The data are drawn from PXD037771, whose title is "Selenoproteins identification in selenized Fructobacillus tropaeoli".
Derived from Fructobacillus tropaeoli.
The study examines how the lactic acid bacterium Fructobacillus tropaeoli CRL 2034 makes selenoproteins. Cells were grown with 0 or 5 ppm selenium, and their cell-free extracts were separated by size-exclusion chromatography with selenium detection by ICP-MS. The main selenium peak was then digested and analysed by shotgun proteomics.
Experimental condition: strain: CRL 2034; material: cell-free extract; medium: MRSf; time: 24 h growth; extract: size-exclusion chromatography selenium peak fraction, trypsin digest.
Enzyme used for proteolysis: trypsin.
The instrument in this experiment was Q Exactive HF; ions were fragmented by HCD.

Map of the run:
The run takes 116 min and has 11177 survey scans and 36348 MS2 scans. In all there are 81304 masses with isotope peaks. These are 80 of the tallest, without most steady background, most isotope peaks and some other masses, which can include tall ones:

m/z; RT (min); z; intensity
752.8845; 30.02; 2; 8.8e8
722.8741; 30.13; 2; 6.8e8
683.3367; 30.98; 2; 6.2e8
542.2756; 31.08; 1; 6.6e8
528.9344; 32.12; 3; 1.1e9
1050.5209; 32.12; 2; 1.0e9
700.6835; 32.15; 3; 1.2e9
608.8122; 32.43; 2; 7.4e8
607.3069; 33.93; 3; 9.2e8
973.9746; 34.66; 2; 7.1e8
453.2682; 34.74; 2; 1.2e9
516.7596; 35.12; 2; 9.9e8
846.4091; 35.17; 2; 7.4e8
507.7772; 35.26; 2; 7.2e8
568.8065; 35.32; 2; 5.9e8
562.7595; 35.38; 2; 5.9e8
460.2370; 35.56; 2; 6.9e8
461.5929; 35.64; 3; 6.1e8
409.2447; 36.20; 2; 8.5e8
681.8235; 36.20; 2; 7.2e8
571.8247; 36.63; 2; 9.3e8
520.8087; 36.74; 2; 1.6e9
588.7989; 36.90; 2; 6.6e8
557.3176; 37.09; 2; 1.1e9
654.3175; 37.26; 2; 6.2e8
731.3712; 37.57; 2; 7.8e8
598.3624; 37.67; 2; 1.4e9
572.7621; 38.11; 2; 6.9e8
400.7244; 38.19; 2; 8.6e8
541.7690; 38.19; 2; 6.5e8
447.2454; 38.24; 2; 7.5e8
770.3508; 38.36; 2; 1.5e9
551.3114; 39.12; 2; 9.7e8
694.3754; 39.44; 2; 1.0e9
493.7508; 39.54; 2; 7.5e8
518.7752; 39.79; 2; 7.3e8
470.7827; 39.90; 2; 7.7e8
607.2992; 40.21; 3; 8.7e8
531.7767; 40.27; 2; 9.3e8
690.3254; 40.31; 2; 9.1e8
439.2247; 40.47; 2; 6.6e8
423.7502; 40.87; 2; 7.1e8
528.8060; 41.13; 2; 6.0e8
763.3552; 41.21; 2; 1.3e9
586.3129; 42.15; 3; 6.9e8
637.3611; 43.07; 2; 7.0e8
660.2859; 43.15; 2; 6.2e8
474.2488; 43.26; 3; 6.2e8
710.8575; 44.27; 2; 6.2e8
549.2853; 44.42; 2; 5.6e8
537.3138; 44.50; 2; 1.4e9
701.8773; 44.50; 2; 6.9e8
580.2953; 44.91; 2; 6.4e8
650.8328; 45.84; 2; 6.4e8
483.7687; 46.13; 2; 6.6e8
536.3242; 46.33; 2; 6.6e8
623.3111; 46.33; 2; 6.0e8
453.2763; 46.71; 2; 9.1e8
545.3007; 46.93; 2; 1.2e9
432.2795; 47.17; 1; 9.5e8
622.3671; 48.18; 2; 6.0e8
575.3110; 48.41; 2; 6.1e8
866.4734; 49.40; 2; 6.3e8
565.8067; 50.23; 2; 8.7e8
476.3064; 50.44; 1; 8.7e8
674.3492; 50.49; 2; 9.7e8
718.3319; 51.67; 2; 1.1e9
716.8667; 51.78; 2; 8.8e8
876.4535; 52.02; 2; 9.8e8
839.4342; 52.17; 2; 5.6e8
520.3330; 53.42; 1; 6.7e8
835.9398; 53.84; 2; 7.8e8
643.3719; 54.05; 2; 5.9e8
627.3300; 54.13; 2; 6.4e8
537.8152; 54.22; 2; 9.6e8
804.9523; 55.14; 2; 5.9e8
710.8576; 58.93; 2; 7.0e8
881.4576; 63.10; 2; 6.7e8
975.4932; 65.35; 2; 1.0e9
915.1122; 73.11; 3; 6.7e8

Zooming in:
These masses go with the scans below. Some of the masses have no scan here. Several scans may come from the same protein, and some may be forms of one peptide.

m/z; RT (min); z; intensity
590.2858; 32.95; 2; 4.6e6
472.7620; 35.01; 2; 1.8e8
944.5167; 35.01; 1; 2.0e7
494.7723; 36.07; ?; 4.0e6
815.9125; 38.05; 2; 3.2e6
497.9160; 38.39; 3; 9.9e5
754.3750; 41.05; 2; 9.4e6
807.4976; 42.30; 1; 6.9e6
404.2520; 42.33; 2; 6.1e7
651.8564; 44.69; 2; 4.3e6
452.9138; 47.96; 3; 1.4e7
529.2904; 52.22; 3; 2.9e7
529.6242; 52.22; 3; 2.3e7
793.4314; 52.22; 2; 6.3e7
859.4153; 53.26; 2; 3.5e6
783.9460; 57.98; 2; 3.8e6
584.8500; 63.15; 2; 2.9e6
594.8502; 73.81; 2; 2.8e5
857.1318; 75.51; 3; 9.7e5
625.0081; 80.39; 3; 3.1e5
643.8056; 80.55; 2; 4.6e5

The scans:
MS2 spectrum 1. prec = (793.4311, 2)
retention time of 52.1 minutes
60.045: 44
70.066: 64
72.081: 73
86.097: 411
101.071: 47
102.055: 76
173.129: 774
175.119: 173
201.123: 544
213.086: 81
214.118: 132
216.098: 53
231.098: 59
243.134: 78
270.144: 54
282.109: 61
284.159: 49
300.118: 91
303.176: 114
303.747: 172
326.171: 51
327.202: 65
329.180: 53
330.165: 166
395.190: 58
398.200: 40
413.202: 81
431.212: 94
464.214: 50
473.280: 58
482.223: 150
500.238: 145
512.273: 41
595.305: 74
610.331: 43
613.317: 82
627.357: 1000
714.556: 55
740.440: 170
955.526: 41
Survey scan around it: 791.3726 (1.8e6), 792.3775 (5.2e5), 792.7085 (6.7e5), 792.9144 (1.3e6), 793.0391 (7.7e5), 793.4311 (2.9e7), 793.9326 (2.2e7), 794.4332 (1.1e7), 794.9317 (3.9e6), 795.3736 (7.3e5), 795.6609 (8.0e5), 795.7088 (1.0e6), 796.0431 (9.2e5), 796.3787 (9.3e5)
Interpreted peaks: a1 at 60.05, imm(P) at 70.07, imm(L/I) at 86.10, imm(Q) at 101.07, imm(E) at 102.06, a2 at 173.13, y1 at 175.12, b2 at 201.12, int. ET-H2O at 213.09, int. SQ at 216.10, int. ET at 231.10, int. IE at 243.13, y2 at 303.18, int. LSQ at 329.18, b3 at 330.17, b4-H2O at 413.20, b4 at 431.21, b5-H2O at 500.24, y5-NH3 at 610.33, b6-H2O at 613.32, y5 at 627.36, y6 at 740.44, y8 at 955.53
Possible peptides:
1) SIETSLSQIPNLQR (0.99)

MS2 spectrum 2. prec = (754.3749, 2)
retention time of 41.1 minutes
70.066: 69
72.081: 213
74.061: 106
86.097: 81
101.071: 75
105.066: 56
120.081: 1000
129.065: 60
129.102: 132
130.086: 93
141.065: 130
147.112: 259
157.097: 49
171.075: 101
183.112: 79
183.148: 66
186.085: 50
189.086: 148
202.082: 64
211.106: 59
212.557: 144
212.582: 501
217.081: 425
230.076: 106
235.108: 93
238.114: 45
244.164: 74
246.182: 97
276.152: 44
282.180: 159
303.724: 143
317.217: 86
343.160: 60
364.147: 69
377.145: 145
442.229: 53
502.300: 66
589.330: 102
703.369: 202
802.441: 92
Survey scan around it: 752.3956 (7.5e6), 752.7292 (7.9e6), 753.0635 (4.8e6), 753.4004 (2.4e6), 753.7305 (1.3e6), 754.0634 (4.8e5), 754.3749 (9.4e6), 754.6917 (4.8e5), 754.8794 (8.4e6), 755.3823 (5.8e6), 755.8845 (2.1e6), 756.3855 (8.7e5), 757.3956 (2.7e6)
Interpreted peaks: no ion series assigned
Possible peptides: unknown

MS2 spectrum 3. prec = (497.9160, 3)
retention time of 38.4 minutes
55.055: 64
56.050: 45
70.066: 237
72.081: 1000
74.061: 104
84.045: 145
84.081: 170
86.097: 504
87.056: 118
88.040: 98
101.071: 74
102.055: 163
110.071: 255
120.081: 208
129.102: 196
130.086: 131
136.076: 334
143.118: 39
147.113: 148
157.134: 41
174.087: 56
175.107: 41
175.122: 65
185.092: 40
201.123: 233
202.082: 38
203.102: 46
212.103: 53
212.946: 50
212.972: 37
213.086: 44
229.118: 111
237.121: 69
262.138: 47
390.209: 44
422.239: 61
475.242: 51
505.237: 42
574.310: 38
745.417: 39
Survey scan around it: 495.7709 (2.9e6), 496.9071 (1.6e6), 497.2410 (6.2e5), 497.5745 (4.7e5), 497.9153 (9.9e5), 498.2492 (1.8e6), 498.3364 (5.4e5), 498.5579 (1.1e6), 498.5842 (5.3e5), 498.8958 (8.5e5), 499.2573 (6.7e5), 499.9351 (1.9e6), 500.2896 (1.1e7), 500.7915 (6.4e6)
Interpreted peaks: imm(V) at 72.08, y1++ at 74.06, imm(E-H2O) at 84.05, imm(K-NH3) at 84.08, imm(L/I) at 86.10, imm(D) at 88.04, imm(E) at 102.06, imm(H) at 110.07, y1-H2O at 129.10, y1-NH3 at 130.09, imm(Y) at 136.08, y1 at 147.11, int. TT-CO at 175.11, int. TT-H2O at 185.09, a2 at 201.12, int. TT at 203.10, b2 at 229.12, y2 at 262.14
Possible peptides:
1) VETTYSAHDLLDK (0.90)

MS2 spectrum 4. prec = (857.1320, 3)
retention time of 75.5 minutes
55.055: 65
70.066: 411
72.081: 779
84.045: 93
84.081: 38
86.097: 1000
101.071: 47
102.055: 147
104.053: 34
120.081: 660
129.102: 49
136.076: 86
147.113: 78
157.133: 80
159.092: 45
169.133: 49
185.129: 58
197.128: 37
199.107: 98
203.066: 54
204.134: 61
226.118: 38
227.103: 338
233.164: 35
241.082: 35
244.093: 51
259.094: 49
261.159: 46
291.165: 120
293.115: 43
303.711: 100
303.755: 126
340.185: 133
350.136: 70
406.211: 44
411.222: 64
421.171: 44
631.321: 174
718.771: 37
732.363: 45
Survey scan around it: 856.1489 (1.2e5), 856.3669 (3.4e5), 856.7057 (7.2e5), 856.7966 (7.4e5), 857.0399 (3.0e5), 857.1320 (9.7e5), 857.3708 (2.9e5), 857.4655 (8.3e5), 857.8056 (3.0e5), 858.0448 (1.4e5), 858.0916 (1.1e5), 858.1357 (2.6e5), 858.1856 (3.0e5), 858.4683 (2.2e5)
Interpreted peaks: no ion series assigned
Possible peptides: not identified

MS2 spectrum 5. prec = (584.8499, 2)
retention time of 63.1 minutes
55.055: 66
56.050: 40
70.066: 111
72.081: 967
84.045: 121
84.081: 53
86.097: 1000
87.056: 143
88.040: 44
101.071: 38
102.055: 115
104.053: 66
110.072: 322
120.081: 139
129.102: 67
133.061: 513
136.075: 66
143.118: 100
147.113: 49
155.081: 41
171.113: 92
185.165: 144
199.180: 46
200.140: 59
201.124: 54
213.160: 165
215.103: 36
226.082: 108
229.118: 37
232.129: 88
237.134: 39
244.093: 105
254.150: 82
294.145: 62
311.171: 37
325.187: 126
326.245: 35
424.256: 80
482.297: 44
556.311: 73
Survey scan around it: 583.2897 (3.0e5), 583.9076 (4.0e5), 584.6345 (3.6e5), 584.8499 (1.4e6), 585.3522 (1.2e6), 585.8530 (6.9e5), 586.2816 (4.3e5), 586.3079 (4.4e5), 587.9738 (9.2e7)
Interpreted peaks: no ion series assigned
Possible peptides: unassigned

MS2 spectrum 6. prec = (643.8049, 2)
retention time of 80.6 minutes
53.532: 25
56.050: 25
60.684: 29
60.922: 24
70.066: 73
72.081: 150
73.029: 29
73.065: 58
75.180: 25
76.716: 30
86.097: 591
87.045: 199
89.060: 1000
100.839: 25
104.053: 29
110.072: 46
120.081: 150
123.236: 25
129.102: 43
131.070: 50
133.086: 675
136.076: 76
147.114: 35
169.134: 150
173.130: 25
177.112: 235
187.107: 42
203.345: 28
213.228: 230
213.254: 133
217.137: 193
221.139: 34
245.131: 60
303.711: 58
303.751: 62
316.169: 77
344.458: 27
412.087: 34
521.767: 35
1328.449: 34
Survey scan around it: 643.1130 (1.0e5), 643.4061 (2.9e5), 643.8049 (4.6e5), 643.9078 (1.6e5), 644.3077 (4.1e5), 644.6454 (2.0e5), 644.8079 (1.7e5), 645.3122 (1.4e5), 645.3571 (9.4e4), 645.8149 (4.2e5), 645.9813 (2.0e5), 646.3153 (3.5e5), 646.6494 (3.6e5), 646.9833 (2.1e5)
Interpreted peaks: no ion series assigned
Possible peptides: no peptide assigned

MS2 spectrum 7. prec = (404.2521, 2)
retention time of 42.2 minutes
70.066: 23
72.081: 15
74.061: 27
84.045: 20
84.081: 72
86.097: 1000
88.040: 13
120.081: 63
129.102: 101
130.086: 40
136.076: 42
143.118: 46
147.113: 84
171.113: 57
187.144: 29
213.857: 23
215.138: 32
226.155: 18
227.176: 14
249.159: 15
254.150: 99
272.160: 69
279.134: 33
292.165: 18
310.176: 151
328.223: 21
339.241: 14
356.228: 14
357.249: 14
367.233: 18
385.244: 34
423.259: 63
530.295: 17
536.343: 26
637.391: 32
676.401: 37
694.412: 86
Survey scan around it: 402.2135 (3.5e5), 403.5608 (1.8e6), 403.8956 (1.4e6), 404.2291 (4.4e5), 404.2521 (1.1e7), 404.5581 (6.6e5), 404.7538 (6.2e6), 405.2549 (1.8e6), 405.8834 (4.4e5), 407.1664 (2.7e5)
Interpreted peaks: imm(T) at 74.06, imm(K-NH3) at 84.08, imm(L/I) at 86.10, y1-H2O at 129.10, y1-NH3 at 130.09, imm(Y) at 136.08, a2 at 143.12, y1 at 147.11, b2 at 171.11, int. TL-CO at 187.14, int. TL at 215.14, int. LL at 227.18, b3-H2O at 254.15, b3 at 272.16, y2-H2O at 292.17, y2 at 310.18, int. TLL at 328.22, a4 at 357.25, b4-H2O at 367.23, b4 at 385.24, y3 at 423.26, y4 at 536.34, y5 at 637.39, y6-H2O at 676.40, y6 at 694.41
Possible peptides:
1) LGTLLYK (0.99)

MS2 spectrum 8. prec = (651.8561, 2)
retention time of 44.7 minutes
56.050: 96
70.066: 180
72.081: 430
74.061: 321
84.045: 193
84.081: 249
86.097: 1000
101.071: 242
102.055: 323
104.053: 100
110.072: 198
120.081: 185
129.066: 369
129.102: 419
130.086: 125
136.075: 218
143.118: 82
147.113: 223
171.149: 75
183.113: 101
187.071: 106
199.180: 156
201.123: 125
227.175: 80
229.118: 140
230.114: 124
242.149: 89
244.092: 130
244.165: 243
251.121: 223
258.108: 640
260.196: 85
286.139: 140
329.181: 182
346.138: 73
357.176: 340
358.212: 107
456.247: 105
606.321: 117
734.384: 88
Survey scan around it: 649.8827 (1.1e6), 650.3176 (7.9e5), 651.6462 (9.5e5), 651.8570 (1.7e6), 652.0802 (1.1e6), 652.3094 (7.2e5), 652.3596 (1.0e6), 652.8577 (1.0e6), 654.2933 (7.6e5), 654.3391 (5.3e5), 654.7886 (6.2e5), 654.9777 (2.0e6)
Interpreted peaks: imm(P) at 70.07, imm(V) at 72.08, imm(T) at 74.06, imm(E-H2O) at 84.05, imm(K-NH3) at 84.08, imm(L/I) at 86.10, a2 at 101.07, imm(E) at 102.06, imm(F) at 120.08, b2 at 129.07, y1-H2O at 129.10, y1-NH3 at 130.09, y1 at 147.11, int. GE at 187.07, int. EV-CO at 201.12, int. EV at 229.12, a3 at 230.11, int. IQ at 242.15, y2 at 244.17, b3 at 258.11, int. GEV at 286.14, a4 at 329.18, b4 at 357.18, y3 at 358.21, b5 at 456.25, y5 at 606.32, y6 at 734.38
Possible peptides:
1) AGEVVIQTFNPK (0.99)

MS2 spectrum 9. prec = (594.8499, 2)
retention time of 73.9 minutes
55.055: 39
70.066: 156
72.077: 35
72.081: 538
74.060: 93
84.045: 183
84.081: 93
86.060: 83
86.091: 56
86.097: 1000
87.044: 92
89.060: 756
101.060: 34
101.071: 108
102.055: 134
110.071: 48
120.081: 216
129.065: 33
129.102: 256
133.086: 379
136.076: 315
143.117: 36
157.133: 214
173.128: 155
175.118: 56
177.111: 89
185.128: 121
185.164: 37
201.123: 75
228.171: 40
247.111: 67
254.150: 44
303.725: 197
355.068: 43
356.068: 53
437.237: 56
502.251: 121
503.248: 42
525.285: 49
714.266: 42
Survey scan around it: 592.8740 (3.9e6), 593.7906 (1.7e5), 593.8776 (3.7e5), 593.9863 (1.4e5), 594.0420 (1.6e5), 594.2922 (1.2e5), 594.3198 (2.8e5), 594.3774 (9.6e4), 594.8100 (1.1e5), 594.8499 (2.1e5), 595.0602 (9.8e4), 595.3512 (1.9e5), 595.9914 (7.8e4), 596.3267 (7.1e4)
Interpreted peaks: no ion series assigned
Possible peptides: unknown

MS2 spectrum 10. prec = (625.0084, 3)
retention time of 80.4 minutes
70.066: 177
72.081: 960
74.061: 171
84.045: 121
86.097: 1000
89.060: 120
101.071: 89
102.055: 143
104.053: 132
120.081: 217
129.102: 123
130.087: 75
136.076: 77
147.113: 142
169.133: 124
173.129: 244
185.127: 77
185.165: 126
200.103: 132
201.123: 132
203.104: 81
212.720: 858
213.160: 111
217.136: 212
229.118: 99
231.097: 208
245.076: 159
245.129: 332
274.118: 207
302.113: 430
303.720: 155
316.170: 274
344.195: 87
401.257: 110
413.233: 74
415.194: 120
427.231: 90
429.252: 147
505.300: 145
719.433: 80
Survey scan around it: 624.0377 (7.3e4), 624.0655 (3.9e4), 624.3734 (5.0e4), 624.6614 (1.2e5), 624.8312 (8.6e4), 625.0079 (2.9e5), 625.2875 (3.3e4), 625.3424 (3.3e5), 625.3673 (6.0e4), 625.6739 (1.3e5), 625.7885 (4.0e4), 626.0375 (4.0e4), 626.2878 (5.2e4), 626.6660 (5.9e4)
Interpreted peaks: imm(V) at 72.08, y1++ at 74.06, imm(Q-NH3) at 84.05, imm(L/I) at 86.10, imm(Q) at 101.07, y1-H2O at 129.10, y1-NH3 at 130.09, y1 at 147.11, a2 at 274.12, b2 at 302.11, b3 at 415.19, y5 at 505.30, y7 at 719.43
Possible peptides:
1) DWLAQLDVAAATLTTGVK (0.65)

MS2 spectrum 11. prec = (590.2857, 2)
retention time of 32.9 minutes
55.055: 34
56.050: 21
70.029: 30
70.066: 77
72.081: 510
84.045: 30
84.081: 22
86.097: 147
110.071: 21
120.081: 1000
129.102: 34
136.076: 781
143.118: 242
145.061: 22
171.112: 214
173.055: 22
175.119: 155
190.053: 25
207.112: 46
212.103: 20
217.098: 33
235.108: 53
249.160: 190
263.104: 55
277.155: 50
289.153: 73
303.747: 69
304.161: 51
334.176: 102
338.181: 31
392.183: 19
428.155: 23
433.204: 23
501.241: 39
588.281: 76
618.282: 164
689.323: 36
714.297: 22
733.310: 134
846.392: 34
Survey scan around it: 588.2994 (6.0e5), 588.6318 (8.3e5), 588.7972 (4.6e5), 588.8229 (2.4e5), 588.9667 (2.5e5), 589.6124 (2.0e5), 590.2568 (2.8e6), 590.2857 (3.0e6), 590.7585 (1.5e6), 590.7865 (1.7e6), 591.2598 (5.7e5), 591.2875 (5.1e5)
Interpreted peaks: imm(V) at 72.08, imm(E-H2O) at 84.05, imm(L/I) at 86.10, imm(Y) at 136.08, a2 at 143.12, int. DG-CO at 145.06, b2 at 171.11, int. DG at 173.06, y1 at 175.12, int. AY-CO at 207.11, int. AY at 235.11, int. YL-CO at 249.16, int. YL at 277.16, y2 at 304.16, b3 at 334.18, int. YLD at 392.18, y3 at 433.20, y5 at 618.28, y6 at 733.31, y7 at 846.39
Possible peptides:
1) VAYLDGQEER (0.99)

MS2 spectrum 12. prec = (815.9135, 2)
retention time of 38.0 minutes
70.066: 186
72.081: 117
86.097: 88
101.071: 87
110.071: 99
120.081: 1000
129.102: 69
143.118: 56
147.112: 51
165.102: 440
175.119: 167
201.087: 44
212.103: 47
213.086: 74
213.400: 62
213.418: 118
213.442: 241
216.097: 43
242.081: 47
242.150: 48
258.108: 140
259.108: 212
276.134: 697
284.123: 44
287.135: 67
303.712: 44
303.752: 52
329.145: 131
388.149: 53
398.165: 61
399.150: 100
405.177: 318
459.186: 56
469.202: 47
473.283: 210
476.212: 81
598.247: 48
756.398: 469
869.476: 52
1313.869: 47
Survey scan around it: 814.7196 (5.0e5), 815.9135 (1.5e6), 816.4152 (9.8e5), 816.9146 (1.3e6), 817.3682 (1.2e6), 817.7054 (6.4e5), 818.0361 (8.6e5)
Interpreted peaks: imm(P) at 70.07, imm(V) at 72.08, imm(L/I) at 86.10, imm(Q) at 101.07, imm(F) at 120.08, y1 at 175.12, int. EA at 201.09, int. SQ at 216.10, int. QE at 258.11, b2-NH3 at 259.11, b2 at 276.13, int. PAD at 284.12, int. ASQ at 287.14, int. QEA at 329.15, b3-NH3 at 388.15, b3 at 405.18, b4-NH3 at 459.19, y4 at 473.28, b4 at 476.21, y7 at 756.40, y8 at 869.48
Possible peptides:
1) FQEASQALPADQAVR (0.99)

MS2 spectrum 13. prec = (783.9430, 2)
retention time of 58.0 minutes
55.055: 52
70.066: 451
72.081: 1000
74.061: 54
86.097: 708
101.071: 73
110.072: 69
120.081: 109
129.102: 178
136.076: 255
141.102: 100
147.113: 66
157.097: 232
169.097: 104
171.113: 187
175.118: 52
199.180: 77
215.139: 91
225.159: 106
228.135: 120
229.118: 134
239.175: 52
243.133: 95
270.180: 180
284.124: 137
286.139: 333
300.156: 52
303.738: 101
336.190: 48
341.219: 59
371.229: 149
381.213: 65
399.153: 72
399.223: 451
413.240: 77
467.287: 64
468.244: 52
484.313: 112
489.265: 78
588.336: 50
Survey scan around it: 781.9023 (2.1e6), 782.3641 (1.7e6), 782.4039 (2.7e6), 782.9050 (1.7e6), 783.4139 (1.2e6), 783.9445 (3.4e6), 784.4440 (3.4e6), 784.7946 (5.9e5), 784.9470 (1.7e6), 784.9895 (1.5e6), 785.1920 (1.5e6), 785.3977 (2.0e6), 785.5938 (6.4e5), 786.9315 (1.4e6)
Interpreted peaks: imm(P) at 70.07, imm(V) at 72.08, imm(L/I) at 86.10, imm(Q) at 101.07, y1-H2O at 129.10, int. PA-CO at 141.10, y1 at 147.11, int. GV at 157.10, int. PA at 169.10, b2 at 171.11, int. EL-CO at 215.14, int. QV at 228.14, int. VE at 229.12, int. EL at 243.13, b3 at 270.18, int. PAD at 284.12, int. GVE at 286.14, int. ADL at 300.16, a4 at 371.23, b4-H2O at 381.21, b4 at 399.22, int. PADLA at 468.24, y4 at 489.27, y5 at 588.34
Possible peptides:
1) IGVELPADLAVDQVK (0.90)

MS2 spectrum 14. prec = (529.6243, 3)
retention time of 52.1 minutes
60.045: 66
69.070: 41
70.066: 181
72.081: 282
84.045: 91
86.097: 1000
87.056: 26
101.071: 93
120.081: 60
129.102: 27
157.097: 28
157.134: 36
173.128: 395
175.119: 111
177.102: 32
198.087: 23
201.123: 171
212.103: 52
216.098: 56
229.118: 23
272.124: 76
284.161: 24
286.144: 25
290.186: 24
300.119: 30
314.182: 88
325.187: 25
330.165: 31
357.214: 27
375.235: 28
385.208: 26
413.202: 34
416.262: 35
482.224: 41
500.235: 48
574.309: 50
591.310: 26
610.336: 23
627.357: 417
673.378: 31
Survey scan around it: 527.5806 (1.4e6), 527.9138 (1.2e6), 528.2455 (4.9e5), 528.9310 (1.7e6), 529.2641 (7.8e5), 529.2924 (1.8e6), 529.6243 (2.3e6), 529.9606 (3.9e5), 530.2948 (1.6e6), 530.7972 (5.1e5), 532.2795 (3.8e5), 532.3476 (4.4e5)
Interpreted peaks: a1 at 60.05, imm(P) at 70.07, imm(E-H2O) at 84.05, imm(L/I) at 86.10, imm(N) at 87.06, imm(Q) at 101.07, a2 at 173.13, y1 at 175.12, int. SQ-H2O at 198.09, b2 at 201.12, int. PN at 212.10, int. SQ at 216.10, y5++ at 314.18, int. IPN at 325.19, b3 at 330.17, b4-H2O at 413.20, y3 at 416.26, b5-H2O at 500.24, y5-NH3 at 610.34, y5 at 627.36
Possible peptides:
1) SIETSLSQIPNLQR as its M+1 isotope (0.80)

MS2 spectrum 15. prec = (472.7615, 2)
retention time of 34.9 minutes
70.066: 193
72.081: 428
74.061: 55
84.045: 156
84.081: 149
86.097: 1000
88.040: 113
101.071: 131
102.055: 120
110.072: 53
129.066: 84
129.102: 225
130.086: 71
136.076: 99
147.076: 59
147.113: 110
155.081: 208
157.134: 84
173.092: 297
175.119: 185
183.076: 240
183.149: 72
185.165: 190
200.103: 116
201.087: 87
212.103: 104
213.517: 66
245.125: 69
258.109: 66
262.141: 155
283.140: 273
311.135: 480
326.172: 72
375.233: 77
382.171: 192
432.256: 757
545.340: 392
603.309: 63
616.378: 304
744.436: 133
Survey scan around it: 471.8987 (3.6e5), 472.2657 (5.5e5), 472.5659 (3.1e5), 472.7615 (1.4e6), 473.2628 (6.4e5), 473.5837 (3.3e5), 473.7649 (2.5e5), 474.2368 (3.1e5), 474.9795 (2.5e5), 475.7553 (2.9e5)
Interpreted peaks: imm(E-H2O) at 84.05, imm(L/I) at 86.10, int. AG-CO at 101.07, a1 at 102.06, int. AG at 129.07, a2 at 173.09, y1 at 175.12, b2-H2O at 183.08, int. AGA at 200.10, b2 at 201.09, y2-NH3 at 245.13, b3 at 258.11, b4-H2O at 311.14, y3 at 375.23, b5-H2O at 382.17, y4 at 432.26, y5 at 545.34, y6 at 616.38, y8 at 744.44
Possible peptides:
1) EAGAALGLSR (0.99)

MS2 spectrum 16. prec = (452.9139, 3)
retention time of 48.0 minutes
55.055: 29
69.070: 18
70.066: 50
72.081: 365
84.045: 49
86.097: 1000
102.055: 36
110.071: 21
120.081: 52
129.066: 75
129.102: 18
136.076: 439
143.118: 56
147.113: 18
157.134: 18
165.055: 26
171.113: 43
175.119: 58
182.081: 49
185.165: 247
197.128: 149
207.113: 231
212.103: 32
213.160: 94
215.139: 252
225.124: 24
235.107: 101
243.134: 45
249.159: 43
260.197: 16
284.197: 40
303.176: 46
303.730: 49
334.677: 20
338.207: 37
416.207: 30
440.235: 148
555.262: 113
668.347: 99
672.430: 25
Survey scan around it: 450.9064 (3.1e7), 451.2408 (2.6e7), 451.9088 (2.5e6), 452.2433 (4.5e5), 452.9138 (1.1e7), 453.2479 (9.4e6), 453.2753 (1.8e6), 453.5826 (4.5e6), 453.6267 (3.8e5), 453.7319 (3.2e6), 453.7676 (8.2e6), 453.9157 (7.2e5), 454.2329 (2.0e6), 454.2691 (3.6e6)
Interpreted peaks: no ion series assigned
Possible peptides: unknown

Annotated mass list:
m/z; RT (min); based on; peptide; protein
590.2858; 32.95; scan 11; VAYLDGQEER; priA
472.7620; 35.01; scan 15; EAGAALGLSR; Phosphate transport system permease protein PstA (A0ABM9MQM1)
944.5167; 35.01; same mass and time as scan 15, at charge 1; EAGAALGLSR; Phosphate transport system permease protein PstA (A0ABM9MQM1)
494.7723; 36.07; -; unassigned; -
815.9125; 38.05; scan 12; FQEASQALPADQAVR; 2-amino-4-hydroxy-6-hydroxymethyldihydropteridine diphosphokinase (A0A3F3H3U1)
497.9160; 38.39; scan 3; VETTYSAHDLLDK; 2-amino-4-hydroxy-6-hydroxymethyldihydropteridine diphosphokinase (A0A3F3H3U1)
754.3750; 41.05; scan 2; unassigned; -
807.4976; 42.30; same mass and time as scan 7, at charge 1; LGTLLYK; Phosphate transport system permease protein PstA (A0ABM9MQM1)
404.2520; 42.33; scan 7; LGTLLYK; Phosphate transport system permease protein PstA (A0ABM9MQM1)
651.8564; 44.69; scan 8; AGEVVIQTFNPK; priA
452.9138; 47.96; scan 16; unassigned; -
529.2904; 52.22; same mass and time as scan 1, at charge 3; SIETSLSQIPNLQR; Phosphate transport system permease protein PstA (A0ABM9MQM1)
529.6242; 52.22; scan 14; SIETSLSQIPNLQR as its M+1 isotope (uncertain); Phosphate transport system permease protein PstA (A0ABM9MQM1), if the peptide is right
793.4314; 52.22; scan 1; SIETSLSQIPNLQR; Phosphate transport system permease protein PstA (A0ABM9MQM1)
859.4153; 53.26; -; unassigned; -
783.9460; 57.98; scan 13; IGVELPADLAVDQVK; priA
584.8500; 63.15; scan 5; unassigned; -
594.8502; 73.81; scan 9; unassigned; -
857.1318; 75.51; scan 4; unassigned; -
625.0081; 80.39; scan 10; DWLAQLDVAAATLTTGVK (uncertain); priA, if the peptide is right
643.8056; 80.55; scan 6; unassigned; -

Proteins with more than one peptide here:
- Scans 1, 7 and 15: 3 peptides of Phosphate transport system permease protein PstA (R53137_KAKDMLNK_00404, A0ABM9MQM1). These scans cover residues 151-174 and 283-289 of its 294 residues. Scan 14 may belong here too.
- Scans 3 and 12: 2 peptides of 2-amino-4-hydroxy-6-hydroxymethyldihydropteridine diphosphokinase (FTRO_0050350, A0A3F3H3U1). These scans cover residues 60-72 and 141-155 of its 163 residues.
- Scans 8, 11 and 13: 3 peptides of Replication restart protein PriA (priA, A0A3F3H0V6). These scans cover residues 55-69, 132-141 and 669-680 of its 807 residues. Scan 10 may belong here too.